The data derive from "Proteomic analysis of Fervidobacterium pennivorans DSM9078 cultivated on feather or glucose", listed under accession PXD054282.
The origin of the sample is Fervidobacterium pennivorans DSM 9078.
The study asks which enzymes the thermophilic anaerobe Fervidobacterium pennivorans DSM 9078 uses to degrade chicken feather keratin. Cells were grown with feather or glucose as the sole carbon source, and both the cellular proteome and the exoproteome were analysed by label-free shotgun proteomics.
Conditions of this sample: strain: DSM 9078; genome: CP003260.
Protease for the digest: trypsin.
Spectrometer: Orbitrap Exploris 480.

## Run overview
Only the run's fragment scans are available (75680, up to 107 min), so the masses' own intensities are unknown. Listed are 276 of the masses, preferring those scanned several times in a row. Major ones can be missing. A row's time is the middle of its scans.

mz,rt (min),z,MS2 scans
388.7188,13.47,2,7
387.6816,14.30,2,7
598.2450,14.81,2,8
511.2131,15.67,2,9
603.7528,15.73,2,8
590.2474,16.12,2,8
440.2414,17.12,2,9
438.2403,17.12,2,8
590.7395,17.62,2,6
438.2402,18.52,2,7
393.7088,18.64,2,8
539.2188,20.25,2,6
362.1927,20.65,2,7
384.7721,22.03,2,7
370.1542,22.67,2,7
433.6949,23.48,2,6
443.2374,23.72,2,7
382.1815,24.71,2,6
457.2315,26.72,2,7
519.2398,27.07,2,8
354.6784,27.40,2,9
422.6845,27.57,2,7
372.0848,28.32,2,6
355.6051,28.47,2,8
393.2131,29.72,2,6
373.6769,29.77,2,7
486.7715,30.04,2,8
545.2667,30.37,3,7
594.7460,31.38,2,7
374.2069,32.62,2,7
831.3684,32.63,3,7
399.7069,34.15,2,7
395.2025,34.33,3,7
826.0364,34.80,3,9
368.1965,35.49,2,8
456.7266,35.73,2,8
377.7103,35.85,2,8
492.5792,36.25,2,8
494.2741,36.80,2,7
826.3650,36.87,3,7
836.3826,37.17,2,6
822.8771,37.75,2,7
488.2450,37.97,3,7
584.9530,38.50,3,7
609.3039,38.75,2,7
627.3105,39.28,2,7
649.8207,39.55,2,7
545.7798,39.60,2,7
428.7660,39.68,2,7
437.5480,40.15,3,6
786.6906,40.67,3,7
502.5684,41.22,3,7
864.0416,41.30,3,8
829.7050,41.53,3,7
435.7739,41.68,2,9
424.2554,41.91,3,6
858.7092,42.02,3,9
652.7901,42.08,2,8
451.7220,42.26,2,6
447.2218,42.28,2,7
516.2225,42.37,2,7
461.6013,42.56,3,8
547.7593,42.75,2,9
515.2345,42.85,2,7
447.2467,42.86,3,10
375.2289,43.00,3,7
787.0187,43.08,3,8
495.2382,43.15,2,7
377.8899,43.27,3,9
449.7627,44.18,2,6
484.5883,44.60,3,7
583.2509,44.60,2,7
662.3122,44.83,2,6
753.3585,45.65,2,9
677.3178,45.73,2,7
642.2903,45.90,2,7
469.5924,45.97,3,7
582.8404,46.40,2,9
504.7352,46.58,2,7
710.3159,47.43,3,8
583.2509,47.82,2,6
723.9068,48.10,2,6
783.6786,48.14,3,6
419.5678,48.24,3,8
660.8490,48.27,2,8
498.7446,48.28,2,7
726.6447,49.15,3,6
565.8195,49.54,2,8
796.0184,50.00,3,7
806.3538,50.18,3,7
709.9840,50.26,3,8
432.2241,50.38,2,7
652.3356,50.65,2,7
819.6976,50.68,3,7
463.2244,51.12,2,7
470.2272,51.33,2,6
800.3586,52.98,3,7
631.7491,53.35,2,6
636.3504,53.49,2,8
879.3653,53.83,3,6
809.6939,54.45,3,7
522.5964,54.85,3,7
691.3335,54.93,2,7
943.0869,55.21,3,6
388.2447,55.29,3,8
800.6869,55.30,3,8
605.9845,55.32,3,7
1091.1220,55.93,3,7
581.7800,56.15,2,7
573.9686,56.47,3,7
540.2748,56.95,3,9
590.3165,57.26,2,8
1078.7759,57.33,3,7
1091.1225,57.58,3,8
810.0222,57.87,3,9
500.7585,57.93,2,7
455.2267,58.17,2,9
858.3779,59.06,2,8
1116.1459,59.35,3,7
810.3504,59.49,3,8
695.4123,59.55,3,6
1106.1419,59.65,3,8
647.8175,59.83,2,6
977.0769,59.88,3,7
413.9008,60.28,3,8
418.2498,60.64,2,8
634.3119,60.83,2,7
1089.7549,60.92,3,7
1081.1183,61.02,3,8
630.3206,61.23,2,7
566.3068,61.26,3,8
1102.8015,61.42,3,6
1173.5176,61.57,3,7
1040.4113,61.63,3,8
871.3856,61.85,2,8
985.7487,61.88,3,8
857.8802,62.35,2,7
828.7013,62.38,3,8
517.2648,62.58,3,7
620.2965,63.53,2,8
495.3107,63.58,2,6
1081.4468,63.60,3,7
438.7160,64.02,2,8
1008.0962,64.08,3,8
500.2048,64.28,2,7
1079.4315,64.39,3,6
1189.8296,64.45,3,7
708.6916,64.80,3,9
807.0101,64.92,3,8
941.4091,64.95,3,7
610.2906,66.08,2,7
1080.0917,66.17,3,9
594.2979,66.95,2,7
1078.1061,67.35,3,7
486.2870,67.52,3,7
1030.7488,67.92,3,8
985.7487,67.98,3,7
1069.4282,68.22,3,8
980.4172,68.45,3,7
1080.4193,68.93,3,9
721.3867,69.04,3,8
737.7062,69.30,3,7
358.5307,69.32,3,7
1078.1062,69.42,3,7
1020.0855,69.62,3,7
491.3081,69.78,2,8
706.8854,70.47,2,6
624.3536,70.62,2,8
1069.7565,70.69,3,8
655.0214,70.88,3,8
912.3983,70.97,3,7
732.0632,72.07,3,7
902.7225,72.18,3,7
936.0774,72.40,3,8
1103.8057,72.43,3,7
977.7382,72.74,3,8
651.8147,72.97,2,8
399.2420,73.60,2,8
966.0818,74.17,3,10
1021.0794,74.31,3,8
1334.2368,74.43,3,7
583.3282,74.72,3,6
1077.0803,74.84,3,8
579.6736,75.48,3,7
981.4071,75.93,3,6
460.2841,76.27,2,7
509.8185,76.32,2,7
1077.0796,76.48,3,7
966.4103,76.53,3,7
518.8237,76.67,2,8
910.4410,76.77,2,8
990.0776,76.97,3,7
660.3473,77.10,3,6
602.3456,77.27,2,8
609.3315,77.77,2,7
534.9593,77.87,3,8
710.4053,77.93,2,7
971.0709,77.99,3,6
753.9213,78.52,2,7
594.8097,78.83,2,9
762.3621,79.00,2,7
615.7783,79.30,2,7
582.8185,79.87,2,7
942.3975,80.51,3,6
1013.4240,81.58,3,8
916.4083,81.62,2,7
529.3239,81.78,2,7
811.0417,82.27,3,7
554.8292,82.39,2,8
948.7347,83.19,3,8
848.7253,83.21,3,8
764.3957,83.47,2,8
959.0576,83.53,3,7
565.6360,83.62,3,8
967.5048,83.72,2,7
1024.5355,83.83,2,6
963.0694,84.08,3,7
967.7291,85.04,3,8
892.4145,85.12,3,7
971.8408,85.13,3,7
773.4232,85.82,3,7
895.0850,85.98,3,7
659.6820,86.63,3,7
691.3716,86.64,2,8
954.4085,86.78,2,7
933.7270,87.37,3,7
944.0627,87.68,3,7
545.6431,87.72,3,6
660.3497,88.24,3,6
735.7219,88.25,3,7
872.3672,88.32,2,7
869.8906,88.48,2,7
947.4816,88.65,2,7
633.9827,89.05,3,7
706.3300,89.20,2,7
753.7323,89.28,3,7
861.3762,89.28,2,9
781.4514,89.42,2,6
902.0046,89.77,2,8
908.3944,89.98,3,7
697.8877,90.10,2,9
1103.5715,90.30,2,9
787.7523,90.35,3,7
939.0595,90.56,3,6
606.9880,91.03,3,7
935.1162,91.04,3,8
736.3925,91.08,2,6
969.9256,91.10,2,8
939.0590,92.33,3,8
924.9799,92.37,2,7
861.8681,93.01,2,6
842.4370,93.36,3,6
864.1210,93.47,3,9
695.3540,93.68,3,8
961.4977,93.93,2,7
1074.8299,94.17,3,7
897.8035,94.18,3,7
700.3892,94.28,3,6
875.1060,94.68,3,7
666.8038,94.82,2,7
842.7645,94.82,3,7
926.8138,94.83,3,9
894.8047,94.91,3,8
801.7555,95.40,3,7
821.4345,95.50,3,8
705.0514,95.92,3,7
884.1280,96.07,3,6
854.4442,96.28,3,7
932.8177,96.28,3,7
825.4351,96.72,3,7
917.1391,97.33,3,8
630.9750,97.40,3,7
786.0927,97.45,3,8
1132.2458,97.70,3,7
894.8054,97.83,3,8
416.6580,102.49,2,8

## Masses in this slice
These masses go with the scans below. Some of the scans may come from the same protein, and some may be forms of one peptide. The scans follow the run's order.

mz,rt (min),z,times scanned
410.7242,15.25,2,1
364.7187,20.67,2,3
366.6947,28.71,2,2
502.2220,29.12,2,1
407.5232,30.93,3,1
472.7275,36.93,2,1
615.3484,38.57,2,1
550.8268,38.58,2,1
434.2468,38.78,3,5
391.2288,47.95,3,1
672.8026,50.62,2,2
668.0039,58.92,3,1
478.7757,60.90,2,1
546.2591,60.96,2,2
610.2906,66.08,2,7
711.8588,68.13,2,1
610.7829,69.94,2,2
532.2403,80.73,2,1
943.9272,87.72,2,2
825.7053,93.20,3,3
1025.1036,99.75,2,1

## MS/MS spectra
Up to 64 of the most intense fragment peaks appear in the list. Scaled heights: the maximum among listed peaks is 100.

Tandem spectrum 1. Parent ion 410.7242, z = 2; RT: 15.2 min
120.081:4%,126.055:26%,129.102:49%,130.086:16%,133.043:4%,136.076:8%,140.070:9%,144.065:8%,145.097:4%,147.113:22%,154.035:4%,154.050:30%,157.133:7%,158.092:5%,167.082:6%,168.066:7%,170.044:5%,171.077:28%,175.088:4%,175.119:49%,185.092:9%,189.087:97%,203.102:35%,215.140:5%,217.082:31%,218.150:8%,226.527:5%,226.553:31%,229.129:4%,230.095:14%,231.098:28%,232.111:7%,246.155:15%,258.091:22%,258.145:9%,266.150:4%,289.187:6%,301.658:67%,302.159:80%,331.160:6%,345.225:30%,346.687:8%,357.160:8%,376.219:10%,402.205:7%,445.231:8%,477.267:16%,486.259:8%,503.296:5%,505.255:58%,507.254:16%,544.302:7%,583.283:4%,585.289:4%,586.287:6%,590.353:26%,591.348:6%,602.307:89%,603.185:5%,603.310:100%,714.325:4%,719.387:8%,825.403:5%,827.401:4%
Ranked matches:
1. TEALTSAK (35%)
Source protein: Gelsolin (GSN, Q3SX14, Bos taurus), a common contaminant, if the peptide is right
Identified fragments: y1-H2O (129.102); a2 (203.102); b2 (231.098); y6 (590.353); y1 (147.113); y1-NH3 (130.086); y2 (218.150); y7 (719.387); b6-H2O (585.289)

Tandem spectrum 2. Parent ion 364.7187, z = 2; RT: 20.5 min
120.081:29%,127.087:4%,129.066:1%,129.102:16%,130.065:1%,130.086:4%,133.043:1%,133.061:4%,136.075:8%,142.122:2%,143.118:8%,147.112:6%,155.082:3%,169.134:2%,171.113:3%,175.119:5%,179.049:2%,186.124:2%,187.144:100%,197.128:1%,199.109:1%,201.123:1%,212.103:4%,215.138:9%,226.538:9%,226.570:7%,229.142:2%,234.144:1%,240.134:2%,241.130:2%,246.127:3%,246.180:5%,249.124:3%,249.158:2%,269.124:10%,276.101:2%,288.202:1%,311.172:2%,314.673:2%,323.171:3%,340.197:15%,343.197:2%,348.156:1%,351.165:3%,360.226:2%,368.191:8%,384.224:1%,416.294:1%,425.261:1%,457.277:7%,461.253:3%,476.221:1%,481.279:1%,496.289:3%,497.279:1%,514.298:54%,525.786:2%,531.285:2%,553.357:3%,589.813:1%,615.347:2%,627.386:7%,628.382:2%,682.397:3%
Ranked matches:
1. TLGPNVK (99%)
Source protein: Uncharacterized protein (Ferpe_1924, H9UEN0)
Identified fragments: a2 (187.144); y5 (514.298); y1-H2O (129.102); internal GPN (269.124); b2 (215.138); internal LG-CO (143.118); internal GPNV (368.191); y6 (627.386); y4 (457.277); y1 (147.112); y2 (246.180); internal PN (212.103); internal GP-CO (127.087); y1-NH3 (130.086); internal GP (155.082); internal LG (171.113); y3 (360.226); internal PNV (311.172); y4++ (229.142); y3-NH3 (343.197); b2-H2O (197.128); y5-NH3 (497.279)

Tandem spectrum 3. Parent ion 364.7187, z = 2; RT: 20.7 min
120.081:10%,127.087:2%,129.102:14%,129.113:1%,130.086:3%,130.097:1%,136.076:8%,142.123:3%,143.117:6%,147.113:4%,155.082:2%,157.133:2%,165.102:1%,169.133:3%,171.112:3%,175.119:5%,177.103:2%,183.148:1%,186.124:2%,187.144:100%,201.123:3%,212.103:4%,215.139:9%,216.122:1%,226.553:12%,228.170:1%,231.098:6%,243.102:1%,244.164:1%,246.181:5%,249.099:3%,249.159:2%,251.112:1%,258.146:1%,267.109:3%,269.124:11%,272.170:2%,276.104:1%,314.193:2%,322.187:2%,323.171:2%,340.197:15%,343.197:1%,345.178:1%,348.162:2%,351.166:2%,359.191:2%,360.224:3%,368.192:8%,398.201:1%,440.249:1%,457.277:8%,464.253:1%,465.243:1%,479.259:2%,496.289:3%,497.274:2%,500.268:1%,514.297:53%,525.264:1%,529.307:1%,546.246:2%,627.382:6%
Same precursor as scan 2 and at about the same time. Shared peaks include that scan's b2, y1, y2, y3, y4, y5 and y6.
Ranked matches:
1. TLGPNVK (99%)
Source protein: Uncharacterized protein (Ferpe_1924, H9UEN0)
Identified fragments: a2 (187.144); y5 (514.297); y1-H2O (129.102); internal GPN (269.124); b2 (215.139); y4 (457.277); internal GPNV (368.192); internal LG-CO (143.117); y6 (627.382); y2 (246.181); y1 (147.113); internal PN (212.103); internal LG (171.112); y1-NH3 (130.086); y3 (360.224); internal GP (155.082); internal GP-CO (127.087); y6++ (314.193); y5-NH3 (497.274); y3-NH3 (343.197); y2-H2O (228.170); y4-NH3 (440.249); a3 (244.164); b5-H2O (465.243)

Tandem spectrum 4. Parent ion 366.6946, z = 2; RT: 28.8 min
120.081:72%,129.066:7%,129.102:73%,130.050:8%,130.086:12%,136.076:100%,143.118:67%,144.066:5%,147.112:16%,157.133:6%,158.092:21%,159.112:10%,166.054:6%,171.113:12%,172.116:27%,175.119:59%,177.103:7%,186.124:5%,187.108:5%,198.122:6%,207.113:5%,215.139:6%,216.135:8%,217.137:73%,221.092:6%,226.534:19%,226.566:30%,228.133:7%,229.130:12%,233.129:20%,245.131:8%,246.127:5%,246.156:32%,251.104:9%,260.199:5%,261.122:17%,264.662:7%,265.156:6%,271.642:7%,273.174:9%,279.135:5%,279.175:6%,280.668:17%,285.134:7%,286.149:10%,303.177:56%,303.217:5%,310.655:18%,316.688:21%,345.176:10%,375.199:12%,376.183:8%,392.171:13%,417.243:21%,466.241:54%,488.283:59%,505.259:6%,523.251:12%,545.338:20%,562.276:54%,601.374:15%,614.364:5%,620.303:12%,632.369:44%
Ranked matches:
1. GLGLC(cam)GR (90%)
Source protein: PSP1-like protein (Ferpe_0210, H9UA18)
Identified fragments: a2 (143.118); y1 (175.119); y5 (562.276); y1-NH3 (158.092); y3 (392.171); b2 (171.113); b3 (228.133); y4 (505.259)

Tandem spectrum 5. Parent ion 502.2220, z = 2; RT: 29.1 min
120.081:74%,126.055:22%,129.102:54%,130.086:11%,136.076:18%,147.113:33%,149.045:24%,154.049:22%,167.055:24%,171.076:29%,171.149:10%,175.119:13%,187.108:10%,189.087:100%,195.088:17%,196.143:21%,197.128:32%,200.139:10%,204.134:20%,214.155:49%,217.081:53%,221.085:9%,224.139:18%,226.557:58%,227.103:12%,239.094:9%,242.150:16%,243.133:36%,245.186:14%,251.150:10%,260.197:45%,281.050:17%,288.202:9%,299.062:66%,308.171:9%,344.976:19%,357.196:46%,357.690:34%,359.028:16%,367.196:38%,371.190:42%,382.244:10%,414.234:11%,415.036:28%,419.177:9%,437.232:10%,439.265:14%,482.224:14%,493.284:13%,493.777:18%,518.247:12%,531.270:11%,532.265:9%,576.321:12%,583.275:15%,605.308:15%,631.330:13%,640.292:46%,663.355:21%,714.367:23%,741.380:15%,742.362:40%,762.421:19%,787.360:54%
Ranked matches:
1. SEFGTDYGK (99%)
Source protein: PSP1-like protein (Ferpe_0210, H9UA18)
Identified fragments: a2 (189.087); F immonium (120.081); y7 (787.360); y1-H2O (129.102); b2 (217.081); y6 (640.292); y3 (367.196); y1 (147.113); y2 (204.134); Y immonium (136.076); y5 (583.275); y4 (482.224); y1-NH3 (130.086); y2-NH3 (187.108)

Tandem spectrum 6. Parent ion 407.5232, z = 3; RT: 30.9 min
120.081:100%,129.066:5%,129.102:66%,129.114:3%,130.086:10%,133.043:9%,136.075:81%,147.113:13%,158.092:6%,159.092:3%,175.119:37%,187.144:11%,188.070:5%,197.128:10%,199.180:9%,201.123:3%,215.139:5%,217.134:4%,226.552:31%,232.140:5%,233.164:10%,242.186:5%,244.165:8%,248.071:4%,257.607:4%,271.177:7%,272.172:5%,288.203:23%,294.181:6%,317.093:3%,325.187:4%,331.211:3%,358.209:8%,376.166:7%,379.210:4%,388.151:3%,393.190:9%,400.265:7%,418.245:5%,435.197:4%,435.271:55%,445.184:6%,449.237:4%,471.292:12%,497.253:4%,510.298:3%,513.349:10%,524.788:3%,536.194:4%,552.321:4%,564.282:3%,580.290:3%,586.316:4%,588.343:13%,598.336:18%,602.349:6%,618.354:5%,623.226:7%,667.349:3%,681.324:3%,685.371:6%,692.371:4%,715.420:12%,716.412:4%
Ranked matches:
1. KSC(cam)C(cam)SYFLR (99%)
Source protein: PSP1-like protein (Ferpe_0210, H9UA18)
Identified fragments: F immonium (120.081); Y immonium (136.075); y3 (435.271); y1 (175.119); y2 (288.203); y4 (598.336); C(cam) immonium (133.043); y2-NH3 (271.177); b5 (623.226); b3 (376.166); y5 (685.371); y1-NH3 (158.092); y3-NH3 (418.245); b4 (536.194); internal SC(cam) (248.071); y5-H2O (667.349); R immonium (129.114)

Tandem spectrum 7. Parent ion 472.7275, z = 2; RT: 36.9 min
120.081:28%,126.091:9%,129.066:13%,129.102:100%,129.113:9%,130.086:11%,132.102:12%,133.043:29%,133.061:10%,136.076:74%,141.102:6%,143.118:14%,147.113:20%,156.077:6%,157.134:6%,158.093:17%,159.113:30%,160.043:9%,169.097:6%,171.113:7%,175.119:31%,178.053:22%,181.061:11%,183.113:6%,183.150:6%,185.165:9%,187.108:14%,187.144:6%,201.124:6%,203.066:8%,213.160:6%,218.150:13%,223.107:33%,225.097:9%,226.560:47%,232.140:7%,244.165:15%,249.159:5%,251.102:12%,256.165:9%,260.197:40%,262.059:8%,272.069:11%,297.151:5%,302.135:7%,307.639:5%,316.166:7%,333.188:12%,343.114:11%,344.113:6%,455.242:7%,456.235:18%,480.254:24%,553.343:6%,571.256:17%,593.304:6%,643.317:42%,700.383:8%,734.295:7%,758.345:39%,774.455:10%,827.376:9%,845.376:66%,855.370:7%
Ranked matches:
1. VSDYFTGR (99%)
Source protein: Uncharacterized protein (Ferpe_1924, H9UEN0)
Identified fragments: Y immonium (136.076); y7 (845.376); y5 (643.317); y6 (758.345); y1 (175.119); a2 (159.113); F immonium (120.081); y4 (480.254); y1-NH3 (158.093); b2 (187.108); y3 (333.188); y7-H2O (827.376); R immonium (129.113); y2 (232.140); b3 (302.135); b2-H2O (169.097)

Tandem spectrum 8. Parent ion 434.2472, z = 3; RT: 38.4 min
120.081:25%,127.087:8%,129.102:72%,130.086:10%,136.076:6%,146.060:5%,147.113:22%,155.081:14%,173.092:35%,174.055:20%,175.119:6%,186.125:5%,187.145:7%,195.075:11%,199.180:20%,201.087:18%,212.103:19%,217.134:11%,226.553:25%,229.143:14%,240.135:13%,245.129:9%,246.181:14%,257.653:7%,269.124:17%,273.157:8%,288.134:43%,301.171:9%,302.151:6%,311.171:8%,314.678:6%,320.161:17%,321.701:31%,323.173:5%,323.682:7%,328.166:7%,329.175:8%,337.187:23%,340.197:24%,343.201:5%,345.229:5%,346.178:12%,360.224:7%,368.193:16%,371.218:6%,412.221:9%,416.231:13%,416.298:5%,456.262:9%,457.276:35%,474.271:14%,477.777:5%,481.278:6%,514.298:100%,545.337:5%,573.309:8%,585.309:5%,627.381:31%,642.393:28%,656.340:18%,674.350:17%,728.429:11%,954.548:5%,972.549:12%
Compared with scan 2, this peptide measures about 572.30 Da heavier. Shared peaks include scan 2's y1, y2, y3, y4, y4++, y5 and y6.
Ranked matches:
1. AEKPFTLGPNVK (99%)
Source protein: Uncharacterized protein (Ferpe_1924, H9UEN0)
Identified fragments: y5 (514.298); y1-H2O (129.102); a2 (173.092); y4 (457.276); y6 (627.381); F immonium (120.081); y1 (147.113); internal PN (212.103); b2 (201.087); b6-H2O (656.340); b6 (674.350); internal GPN (269.124); internal GPNV (368.193); internal GP (155.081); y4++ (229.143); y2 (246.181); internal KPFT (474.271); y9 (972.549); internal PFT (346.178); internal PF-CO (217.134); y7 (728.429); y1-NH3 (130.086); internal PF (245.129); internal GP-CO (127.087); b3-H2O (311.171); internal PFT-H2O (328.166); y5++ (257.653); y3 (360.224); y9-H2O (954.548); y9-H2O++ (477.777); y3-NH3 (343.201)

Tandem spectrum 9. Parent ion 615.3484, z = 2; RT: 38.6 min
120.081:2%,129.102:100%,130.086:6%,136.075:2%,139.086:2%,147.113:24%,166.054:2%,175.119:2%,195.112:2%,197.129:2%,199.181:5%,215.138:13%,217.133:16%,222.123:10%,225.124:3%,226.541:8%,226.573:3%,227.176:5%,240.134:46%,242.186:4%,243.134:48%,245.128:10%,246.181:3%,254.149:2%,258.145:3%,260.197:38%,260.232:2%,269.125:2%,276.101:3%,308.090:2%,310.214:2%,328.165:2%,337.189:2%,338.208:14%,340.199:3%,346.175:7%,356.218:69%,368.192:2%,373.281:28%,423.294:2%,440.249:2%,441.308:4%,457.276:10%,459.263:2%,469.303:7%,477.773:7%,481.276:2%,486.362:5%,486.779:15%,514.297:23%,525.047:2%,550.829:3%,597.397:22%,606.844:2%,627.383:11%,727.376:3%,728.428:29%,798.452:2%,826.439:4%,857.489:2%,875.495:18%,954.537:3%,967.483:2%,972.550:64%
Against scan 8, the neutral mass is about 71.04 Da lighter. Recurring here: scan 8's y1, y2, y4, y5, y6, y7 and y9.
Ranked matches:
1. EKPFTLGPNVK (99%)
Source protein: Uncharacterized protein (Ferpe_1924, H9UEN0)
Identified fragments: y1-H2O (129.102); y9 (972.550); b2-H2O (240.134); y7 (728.428); y1 (147.113); y5 (514.297); y8 (875.495); y9++ (486.779); y6 (627.383); y4 (457.276); internal PFT (346.175); y9-H2O++ (477.773); y1-NH3 (130.086); y10++ (550.829); y9-H2O (954.537); y2 (246.181); b2 (258.145); y8-H2O (857.489); F immonium (120.081); internal GPNV (368.192); internal PFTL (459.263); y4-NH3 (440.249); internal PFT-H2O (328.165); internal GPN (269.125); b9-NH3 (967.483); b3-H2O (337.189)

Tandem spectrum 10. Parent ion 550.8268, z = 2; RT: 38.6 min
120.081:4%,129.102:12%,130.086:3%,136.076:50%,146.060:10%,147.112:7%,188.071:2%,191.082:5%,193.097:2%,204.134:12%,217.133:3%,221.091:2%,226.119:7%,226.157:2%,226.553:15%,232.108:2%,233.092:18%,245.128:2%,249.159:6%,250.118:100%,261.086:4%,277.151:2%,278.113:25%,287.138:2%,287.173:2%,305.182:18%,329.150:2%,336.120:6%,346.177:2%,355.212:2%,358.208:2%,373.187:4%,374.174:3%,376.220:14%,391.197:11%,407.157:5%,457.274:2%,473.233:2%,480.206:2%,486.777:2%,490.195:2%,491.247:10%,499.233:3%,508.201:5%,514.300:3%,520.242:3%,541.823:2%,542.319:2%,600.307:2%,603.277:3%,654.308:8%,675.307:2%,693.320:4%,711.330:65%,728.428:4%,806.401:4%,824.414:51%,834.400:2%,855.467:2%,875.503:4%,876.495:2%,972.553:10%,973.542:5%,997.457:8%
Compared with scan 9, this peptide measures about 129.04 Da lighter. Shared peaks include scan 9's y1, y4, y5, y7, y8, y9 and y9++.
Ranked matches:
1. KPFTLGPNVK (90%)
Source protein: Uncharacterized protein (Ferpe_1924, H9UEN0)
Identified fragments: y1-H2O (129.102); y9 (972.553); y1 (147.112); y7 (728.428); y8 (875.503); F immonium (120.081); y5 (514.300); y1-NH3 (130.086); prec-NH3++ (542.319); b8 (855.467); b3-H2O (355.212); y9++ (486.777); y4 (457.274); b2 (226.157); prec-H2O++ (541.823)

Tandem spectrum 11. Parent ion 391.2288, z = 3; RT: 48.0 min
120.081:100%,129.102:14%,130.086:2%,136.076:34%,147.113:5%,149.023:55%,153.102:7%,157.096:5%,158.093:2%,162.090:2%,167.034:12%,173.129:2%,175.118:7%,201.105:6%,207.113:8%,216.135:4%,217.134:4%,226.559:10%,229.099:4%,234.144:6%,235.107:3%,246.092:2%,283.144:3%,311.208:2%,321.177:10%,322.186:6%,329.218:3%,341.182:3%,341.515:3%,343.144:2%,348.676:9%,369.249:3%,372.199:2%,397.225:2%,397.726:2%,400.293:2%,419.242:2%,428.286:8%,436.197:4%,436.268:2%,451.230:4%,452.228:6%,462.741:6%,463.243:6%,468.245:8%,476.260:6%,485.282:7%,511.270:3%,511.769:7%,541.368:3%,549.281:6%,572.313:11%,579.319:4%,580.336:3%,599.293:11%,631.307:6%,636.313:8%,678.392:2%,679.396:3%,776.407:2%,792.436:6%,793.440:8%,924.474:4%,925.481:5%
Ranked matches:
1. SKLVIYFSSK (99%)
Source protein: PSP1-like protein (Ferpe_0210, H9UA18)
Identified fragments: F immonium (120.081); Y immonium (136.076); y1-H2O (129.102); y3 (321.177); y4 (468.245); b4 (428.286); y5 (631.307); y2 (234.144); y1 (147.113); b2 (216.135); b5 (541.368); b3 (329.218); b3-H2O (311.208); y1-NH3 (130.086); a4 (400.293)

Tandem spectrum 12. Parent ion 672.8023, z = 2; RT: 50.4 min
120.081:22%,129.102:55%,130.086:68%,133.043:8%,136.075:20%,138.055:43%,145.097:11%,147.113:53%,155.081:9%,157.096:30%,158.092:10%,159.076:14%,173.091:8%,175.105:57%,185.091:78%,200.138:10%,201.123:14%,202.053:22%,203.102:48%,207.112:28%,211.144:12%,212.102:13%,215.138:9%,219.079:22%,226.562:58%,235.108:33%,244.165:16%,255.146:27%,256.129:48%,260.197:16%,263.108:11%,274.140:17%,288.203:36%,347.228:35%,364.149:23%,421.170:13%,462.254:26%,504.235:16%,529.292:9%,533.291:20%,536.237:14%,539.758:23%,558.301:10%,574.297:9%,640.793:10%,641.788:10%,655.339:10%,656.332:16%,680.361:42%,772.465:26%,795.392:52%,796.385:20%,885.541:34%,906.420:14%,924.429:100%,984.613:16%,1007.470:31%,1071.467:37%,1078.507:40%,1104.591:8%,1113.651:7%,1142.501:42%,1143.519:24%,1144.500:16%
Ranked matches:
1. TTAM(ox)EDFADSLK (99%)
Source protein: Uncharacterized protein (Ferpe_1924, H9UEN0)
Identified fragments: y8 (924.429); b2-H2O (185.091); y1-NH3 (130.086); a2 (175.105); y1-H2O (129.102); y1 (147.113); y7 (795.392); b2 (203.102); b3-H2O (256.129); y6 (680.361); y10 (1142.501); y10-CH4SO (1078.507); y9 (1071.467); y3 (347.228); y9-CH4SO (1007.470); y4 (462.254); internal AM(ox) (219.079); F immonium (120.081); y5 (533.291); b3 (274.140); y2 (260.197); y9-CH4SO++ (504.235); y8-H2O (906.420); internal SL (201.123); y9++ (536.237); b4 (421.170); internal TA-CO (145.097); internal TA-H2O (155.081); internal TA (173.091)

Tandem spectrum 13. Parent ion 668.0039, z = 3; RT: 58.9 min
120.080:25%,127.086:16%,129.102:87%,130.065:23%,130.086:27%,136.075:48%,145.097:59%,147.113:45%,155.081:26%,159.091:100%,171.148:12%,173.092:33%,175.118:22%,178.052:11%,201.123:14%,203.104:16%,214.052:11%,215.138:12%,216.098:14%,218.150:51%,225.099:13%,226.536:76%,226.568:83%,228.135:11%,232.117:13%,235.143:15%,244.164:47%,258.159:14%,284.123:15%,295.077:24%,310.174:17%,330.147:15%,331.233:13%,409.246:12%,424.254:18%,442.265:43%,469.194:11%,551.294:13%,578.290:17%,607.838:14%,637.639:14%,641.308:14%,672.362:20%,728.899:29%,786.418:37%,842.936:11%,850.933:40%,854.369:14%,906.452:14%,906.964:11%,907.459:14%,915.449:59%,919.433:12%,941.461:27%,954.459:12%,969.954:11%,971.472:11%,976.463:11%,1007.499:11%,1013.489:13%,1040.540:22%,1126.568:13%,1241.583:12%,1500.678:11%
Ranked matches:
1. ATEEDLEIIRENEEIAK (99%)
Source protein: PSP1-like protein (Ferpe_0210, H9UA18)
Identified fragments: y1-H2O (129.102); y15++ (915.449); a2 (145.097); y2 (218.150); y1 (147.113); y4-H2O (442.265); y14++ (850.933); y13++ (786.418); b2 (173.092); y12++ (728.899); y1-NH3 (130.086); b2-H2O (155.081); y11++ (672.362); b3-H2O (284.123); y2-NH3 (201.123); b11-H2O++ (641.308); y10++ (607.838); y15-H2O++ (906.452); y3 (331.233); y9++ (551.294); b16-H2O++ (919.433); y8-NH3 (971.472)

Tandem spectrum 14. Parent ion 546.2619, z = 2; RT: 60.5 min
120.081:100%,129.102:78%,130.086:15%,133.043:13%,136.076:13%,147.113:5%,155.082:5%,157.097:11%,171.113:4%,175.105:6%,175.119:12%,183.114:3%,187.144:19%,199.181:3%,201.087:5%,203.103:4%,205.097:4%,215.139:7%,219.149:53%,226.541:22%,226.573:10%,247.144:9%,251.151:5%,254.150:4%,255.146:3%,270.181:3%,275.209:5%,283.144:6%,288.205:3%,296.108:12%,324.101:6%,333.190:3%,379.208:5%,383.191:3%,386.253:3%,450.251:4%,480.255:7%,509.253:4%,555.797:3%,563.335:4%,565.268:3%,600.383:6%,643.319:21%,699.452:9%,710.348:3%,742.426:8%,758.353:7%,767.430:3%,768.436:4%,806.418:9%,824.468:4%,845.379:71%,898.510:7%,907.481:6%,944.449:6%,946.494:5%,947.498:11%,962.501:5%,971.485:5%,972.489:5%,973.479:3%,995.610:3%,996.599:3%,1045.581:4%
Compared with scan 7, the neutral mass is about 147.07 Da heavier. Shared peaks include that scan's y1, y3, y4, y5, y6 and y7.
Ranked matches:
1. FVSDYFTGR (99%)
Source protein: Uncharacterized protein (Ferpe_1924, H9UEN0)
Identified fragments: F immonium (120.081); y7 (845.379); a2 (219.149); y5 (643.319); Y immonium (136.076); y1 (175.119); b2 (247.144); y4 (480.255); y6 (758.353); y8 (944.449); y3 (333.190)

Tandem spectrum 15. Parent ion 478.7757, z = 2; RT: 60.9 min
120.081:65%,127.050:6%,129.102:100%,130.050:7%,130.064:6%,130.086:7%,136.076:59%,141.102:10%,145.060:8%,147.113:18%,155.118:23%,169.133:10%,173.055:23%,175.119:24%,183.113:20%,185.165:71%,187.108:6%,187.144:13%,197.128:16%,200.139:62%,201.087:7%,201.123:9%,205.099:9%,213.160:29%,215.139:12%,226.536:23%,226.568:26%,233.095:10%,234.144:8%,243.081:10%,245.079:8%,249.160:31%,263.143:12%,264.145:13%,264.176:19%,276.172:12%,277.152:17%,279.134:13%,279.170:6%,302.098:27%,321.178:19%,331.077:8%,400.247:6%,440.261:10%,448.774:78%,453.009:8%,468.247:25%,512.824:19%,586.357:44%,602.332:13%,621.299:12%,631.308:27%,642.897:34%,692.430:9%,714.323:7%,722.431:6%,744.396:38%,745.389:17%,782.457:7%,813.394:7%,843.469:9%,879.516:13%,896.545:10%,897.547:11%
Relative to scan 11, this peptide measures about 215.13 Da lighter. Shared peaks include scan 11's y1, y2, y3, y4 and y5. Moved by the same mass: that scan's b4 to 213.160 (b2 here).
Ranked matches:
1. LVIYFSSK (99%)
Source protein: PSP1-like protein (Ferpe_0210, H9UA18)
Identified fragments: y1-H2O (129.102); a2 (185.165); F immonium (120.081); Y immonium (136.076); y6 (744.396); b2 (213.160); y5 (631.308); y4 (468.247); y3 (321.178); y1 (147.113); y7 (843.469); y2 (234.144); y1-NH3 (130.086)

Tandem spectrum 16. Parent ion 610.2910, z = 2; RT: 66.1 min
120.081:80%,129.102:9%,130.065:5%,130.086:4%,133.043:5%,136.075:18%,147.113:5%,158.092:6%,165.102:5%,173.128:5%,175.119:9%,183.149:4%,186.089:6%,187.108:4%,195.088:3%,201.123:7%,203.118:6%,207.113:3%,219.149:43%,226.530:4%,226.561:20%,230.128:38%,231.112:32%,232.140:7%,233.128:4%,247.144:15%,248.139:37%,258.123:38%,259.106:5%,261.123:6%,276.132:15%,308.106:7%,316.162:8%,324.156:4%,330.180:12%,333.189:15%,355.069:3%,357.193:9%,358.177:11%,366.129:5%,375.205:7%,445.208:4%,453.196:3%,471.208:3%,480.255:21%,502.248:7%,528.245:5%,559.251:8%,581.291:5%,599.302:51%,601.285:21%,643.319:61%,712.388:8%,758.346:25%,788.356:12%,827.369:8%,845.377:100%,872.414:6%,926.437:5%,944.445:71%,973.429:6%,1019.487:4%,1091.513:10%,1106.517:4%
Compared with scan 14, the neutral mass is about 128.06 Da heavier. The peaks in common include scan 14's y1, y3, y4, y5, y6, y7 and y8. Shifted by that mass: scan 14's b2 to 375.205 (b3 here).
Ranked matches:
1. QFVSDYFTGR (99%)
Source protein: Uncharacterized protein (Ferpe_1924, H9UEN0)
Identified fragments: y7 (845.377); F immonium (120.081); y8 (944.445); y5 (643.319); internal FV-CO (219.149); b2-H2O (258.123); a2 (248.139); y6 (758.346); prec-H2O++ (601.285); y4 (480.255); Y immonium (136.075); internal FV (247.144); y3 (333.189); b2 (276.132); b3-NH3 (358.177); y9 (1091.513); y1 (175.119); b3-H2O (357.193); y7-H2O (827.369); b5-H2O (559.251); y3-NH3 (316.162); b3 (375.205); y2 (232.140); y1-NH3 (158.092); y8-H2O (926.437); b2-NH3 (259.106); internal SDY (366.129); internal VS (187.108); b4-NH3 (445.208)
Probably co-isolated: LSFC(cam)LPPEEK, charge 2, m/z 610.31; its peaks: y1 (147.113); b2 (201.123); y4 (502.248); y5 (599.302); y6 (712.388); y7 (872.414); y8 (1019.487); y9 (1106.517)

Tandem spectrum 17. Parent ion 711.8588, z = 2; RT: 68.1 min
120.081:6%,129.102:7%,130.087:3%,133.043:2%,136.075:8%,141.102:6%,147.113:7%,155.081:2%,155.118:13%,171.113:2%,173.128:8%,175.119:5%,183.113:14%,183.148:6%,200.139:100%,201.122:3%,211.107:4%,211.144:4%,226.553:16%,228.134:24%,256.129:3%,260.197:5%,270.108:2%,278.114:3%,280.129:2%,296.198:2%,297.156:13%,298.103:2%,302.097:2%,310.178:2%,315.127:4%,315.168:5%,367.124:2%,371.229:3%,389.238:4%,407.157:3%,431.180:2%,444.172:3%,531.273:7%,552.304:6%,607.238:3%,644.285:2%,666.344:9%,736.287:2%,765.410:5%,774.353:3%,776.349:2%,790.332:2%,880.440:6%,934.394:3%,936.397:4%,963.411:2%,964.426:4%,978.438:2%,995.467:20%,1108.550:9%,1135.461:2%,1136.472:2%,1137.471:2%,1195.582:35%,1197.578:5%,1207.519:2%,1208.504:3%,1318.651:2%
Ranked matches:
1. NISIDDVNYELK (99%)
Source protein: PSP1-like protein (Ferpe_0210, H9UA18)
Identified fragments: a2 (200.139); y10 (1195.582); b2 (228.134); y8 (995.467); internal IS-H2O (183.113); b3-H2O (297.156); y5 (666.344); y9 (1108.550); Y immonium (136.075); internal IS-CO (173.128); y1-H2O (129.102); y1 (147.113); y7 (880.440); y4 (552.304); y6 (765.410); b3 (315.168); y2 (260.197); y3 (389.238); b2-NH3 (211.107); internal IS (201.122); internal DDVN (444.172); internal NY (278.114); internal NYE (407.157); y3-H2O (371.229); y1-NH3 (130.087); y8-NH3 (978.438); internal SIDD (431.180)

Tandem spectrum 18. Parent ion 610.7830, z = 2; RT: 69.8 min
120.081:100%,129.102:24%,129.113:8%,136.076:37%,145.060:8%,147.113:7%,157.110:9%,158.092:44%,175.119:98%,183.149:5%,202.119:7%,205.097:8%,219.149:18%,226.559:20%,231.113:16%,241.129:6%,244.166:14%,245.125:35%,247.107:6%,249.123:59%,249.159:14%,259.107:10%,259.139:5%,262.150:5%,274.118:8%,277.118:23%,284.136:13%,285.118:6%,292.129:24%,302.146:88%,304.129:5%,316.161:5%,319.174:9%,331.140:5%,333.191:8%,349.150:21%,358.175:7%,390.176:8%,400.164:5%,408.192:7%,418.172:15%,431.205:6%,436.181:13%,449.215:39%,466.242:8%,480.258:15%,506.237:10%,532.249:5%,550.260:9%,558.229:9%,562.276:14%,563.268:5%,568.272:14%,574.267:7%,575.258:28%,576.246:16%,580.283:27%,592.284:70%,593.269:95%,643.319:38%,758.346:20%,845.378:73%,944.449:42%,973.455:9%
Against scan 16, the neutral mass is about 0.98 Da heavier. The peaks in common include that scan's y1, y3, y4, y5, y6, y7 and y8. Moved by the same mass: that scan's b2 to 277.118.
Ranked matches:
1. Q(deam)FVSDYFTGR (98%)
Source protein: Uncharacterized protein (Ferpe_1924, H9UEN0)
Identified fragments: F immonium (120.081); y1 (175.119); y7 (845.378); a2 (249.123); y1-NH3 (158.092); y8 (944.449); y5 (643.319); Y immonium (136.076); b2 (277.118); y6 (758.346); y4 (480.258); b2-H2O (259.107); y1-H2O (157.110); R immonium (129.113); y3 (333.191); b3-H2O (358.175); y3-NH3 (316.161)

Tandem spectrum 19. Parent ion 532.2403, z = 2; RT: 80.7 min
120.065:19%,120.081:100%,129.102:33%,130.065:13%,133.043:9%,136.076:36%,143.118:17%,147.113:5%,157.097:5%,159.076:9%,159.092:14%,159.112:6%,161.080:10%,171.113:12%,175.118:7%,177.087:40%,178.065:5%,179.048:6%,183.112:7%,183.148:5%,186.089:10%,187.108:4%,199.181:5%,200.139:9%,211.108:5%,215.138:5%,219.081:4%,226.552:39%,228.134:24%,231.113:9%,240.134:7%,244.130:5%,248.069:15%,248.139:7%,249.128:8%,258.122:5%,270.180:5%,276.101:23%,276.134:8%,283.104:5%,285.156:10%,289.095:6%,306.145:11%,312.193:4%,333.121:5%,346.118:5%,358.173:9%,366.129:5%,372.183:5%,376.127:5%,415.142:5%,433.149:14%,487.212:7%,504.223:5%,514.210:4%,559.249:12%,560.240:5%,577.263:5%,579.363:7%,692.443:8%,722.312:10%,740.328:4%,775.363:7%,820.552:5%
Relative to scan 16, the neutral mass is about 156.10 Da lighter. Shared peaks include that scan's b2. Moved by the same mass: that scan's y3 to 177.087 (y2 here), y5 to 487.212 (y4 here).
Ranked matches:
1. QFVSDYFTG (95%)
Source protein: Uncharacterized protein (Ferpe_1924, H9UEN0)
Identified fragments: F immonium (120.081); y2 (177.087); Y immonium (136.076); b5-H2O (559.249); y3-H2O (306.145); b6-H2O (722.312); y2-H2O (159.076); b3-NH3 (358.173); b2 (276.134); y4 (487.212); a2 (248.139); internal SDY (366.129); b5-NH3 (560.240); b2-H2O (258.122); b5 (577.263); b6 (740.328)

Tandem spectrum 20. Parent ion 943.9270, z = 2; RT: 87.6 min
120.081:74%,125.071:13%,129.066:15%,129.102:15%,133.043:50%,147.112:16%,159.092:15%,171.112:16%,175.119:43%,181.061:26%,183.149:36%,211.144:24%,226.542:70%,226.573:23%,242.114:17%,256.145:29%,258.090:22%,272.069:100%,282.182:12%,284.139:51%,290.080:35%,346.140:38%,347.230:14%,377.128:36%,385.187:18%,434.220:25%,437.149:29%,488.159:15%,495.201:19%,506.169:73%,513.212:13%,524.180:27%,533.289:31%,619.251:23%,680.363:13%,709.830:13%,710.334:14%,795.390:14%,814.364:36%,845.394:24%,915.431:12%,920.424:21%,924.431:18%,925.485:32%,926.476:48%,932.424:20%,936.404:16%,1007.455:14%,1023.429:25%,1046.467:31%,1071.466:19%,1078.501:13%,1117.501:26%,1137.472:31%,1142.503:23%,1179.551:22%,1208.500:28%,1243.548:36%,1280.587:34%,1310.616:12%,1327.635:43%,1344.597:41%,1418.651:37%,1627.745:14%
Against scan 12, the neutral mass is about 542.25 Da heavier. Shared peaks include scan 12's y1, y3, y5, y6, y7, y8, y9 and y10.
Ranked matches:
1. GTTPWTTAM(ox)EDFADSLK (99%)
Source protein: Uncharacterized protein (Ferpe_1924, H9UEN0)
Identified fragments: F immonium (120.081); y12 (1344.597); y14++ (814.364); y11 (1243.548); y5 (533.289); y10 (1142.503); y11-CH4SO (1179.551); y9 (1071.466); internal TPW (385.187); y8 (924.431); b3-H2O (242.114); y1 (147.112); y1-H2O (129.102); W immonium (159.092); y3 (347.230); y7 (795.390); y14 (1627.745); y6 (680.363); y10-CH4SO (1078.501); y16++ (915.431)

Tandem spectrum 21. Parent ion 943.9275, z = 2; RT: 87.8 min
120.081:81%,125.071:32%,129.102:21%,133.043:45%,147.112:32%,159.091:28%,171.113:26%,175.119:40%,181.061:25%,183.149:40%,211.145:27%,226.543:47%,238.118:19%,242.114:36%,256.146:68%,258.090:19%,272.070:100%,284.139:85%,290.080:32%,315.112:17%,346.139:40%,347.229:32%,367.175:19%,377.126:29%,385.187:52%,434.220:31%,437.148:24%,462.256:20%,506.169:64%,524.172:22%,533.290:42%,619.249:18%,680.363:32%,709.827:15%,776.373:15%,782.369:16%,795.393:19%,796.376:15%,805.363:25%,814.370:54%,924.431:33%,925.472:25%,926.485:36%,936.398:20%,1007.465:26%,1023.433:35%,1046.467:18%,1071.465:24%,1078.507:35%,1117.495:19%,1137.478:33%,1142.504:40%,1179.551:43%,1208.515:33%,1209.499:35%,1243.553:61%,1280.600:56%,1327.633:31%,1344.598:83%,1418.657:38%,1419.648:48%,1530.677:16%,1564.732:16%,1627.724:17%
Same precursor as scan 20 and at about the same time. The peaks in common include that scan's y7, y8, y9, y10, y11, y12, y14 and y14++.
Ranked matches:
1. GTTPWTTAM(ox)EDFADSLK (99%)
Source protein: Uncharacterized protein (Ferpe_1924, H9UEN0)
Identified fragments: y12 (1344.598); F immonium (120.081); y11 (1243.553); y12-CH4SO (1280.600); y14++ (814.370); internal TPW (385.187); y11-CH4SO (1179.551); y5 (533.290); y10 (1142.504); b3-H2O (242.114); y10-CH4SO (1078.507); y8 (924.431); y1 (147.112); y6 (680.363); y3 (347.229); W immonium (159.091); y9-CH4SO (1007.465); y14-H2O++ (805.363); y9 (1071.465); y1-H2O (129.102); y4 (462.256); y7 (795.393); internal TPW-H2O (367.175); y14 (1627.724); y14-CH4SO++ (782.369); y13 (1530.677)

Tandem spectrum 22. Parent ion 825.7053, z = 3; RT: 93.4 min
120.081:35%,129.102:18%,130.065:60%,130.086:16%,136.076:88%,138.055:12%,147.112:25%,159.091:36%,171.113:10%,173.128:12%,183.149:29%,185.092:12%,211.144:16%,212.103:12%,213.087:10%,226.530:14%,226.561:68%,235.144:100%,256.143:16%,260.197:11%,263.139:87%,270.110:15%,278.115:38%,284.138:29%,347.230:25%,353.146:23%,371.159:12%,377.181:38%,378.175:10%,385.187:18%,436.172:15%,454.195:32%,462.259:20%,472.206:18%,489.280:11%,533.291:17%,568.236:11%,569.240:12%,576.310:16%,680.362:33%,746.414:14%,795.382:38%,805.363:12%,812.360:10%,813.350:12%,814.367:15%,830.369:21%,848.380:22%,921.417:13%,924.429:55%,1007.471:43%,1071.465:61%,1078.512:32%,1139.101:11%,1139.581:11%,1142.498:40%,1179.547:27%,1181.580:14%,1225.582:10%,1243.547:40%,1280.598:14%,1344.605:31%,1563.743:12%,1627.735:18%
Against scan 21, this peptide measures about 588.25 Da heavier. Shared peaks include scan 21's y7, y8, y9, y10, y11, y12, y14 and y14++.
Ranked matches:
1. VYNPDGTTPWTTAM(ox)EDFADSLK (99%)
Source protein: Uncharacterized protein (Ferpe_1924, H9UEN0)
Identified fragments: a2 (235.144); Y immonium (136.076); b2 (263.139); y9 (1071.465); y8 (924.429); y9-CH4SO (1007.471); y10 (1142.498); y11 (1243.547); b3 (377.181); internal YN (278.115); y7 (795.382); W immonium (159.091); F immonium (120.081); y6 (680.362); y12 (1344.605); internal PW (284.138); y11-CH4SO (1179.547); y3 (347.230); y1 (147.112); b8 (848.380); b8-H2O (830.369); y4 (462.259); y1-H2O (129.102); y14 (1627.735); internal PDGTT (472.206); internal TPW (385.187); y5 (533.291); y1-NH3 (130.086); internal PW-CO (256.143); internal PDG (270.110); y14++ (814.367); y12-CH4SO (1280.598); internal PD-CO (185.092); internal PDGT (371.159); y14-H2O++ (805.363); internal NP (212.103); y2 (260.197); internal PD (213.087)

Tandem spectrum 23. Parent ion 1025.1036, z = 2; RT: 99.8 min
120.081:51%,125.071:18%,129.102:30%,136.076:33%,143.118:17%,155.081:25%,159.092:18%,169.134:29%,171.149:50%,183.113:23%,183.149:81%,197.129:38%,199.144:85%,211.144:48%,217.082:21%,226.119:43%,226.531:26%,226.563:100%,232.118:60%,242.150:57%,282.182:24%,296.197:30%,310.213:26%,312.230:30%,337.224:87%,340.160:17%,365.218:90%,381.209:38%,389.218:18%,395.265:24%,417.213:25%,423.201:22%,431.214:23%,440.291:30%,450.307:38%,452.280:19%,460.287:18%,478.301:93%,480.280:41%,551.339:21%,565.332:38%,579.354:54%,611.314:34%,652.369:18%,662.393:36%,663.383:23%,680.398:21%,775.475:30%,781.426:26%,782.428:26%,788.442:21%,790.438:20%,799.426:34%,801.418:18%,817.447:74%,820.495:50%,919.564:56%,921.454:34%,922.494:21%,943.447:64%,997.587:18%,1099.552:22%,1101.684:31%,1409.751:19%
Ranked matches: not identified

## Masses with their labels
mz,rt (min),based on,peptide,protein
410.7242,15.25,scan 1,TEALTSAK (only a guess),"GSN of Bos taurus, a contaminant, if the peptide is right"
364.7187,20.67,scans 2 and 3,TLGPNVK,Uncharacterized protein (H9UEN0)
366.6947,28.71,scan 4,GLGLC(cam)GR,PSP1-like protein (H9UA18)
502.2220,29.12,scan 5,SEFGTDYGK,PSP1-like protein (H9UA18)
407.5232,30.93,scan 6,KSC(cam)C(cam)SYFLR,PSP1-like protein (H9UA18)
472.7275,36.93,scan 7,VSDYFTGR,Uncharacterized protein (H9UEN0)
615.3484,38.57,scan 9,EKPFTLGPNVK,Uncharacterized protein (H9UEN0)
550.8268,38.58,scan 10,KPFTLGPNVK,Uncharacterized protein (H9UEN0)
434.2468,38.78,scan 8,AEKPFTLGPNVK,Uncharacterized protein (H9UEN0)
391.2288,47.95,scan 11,SKLVIYFSSK,PSP1-like protein (H9UA18)
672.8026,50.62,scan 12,TTAM(ox)EDFADSLK,Uncharacterized protein (H9UEN0)
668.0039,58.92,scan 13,ATEEDLEIIRENEEIAK,PSP1-like protein (H9UA18)
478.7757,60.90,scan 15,LVIYFSSK,PSP1-like protein (H9UA18)
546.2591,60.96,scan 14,FVSDYFTGR,Uncharacterized protein (H9UEN0)
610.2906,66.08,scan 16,QFVSDYFTGR,Uncharacterized protein (H9UEN0)
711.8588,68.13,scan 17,NISIDDVNYELK,PSP1-like protein (H9UA18)
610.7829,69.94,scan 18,Q(deam)FVSDYFTGR,Uncharacterized protein (H9UEN0)
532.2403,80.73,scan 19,QFVSDYFTG,Uncharacterized protein (H9UEN0)
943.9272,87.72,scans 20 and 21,GTTPWTTAM(ox)EDFADSLK,Uncharacterized protein (H9UEN0)
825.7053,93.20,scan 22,VYNPDGTTPWTTAM(ox)EDFADSLK,Uncharacterized protein (H9UEN0)
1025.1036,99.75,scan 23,unknown,-

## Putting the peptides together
- Scans 2, 3, 7, 8, 9, 10, 12, 14, 16, 18, 19, 20, 21 and 22: 11 peptides of Uncharacterized protein (Ferpe_1924, H9UEN0). These scans cover residues 20-31 and 107-138 of its 445 residues.
- Scans 4, 5, 6, 11, 13, 15 and 17: 7 peptides of PSP1-like protein (Ferpe_0210, H9UA18). These scans cover residues 38-46, 53-64, 70-86, 115-124 and 160-175 of its 298 residues.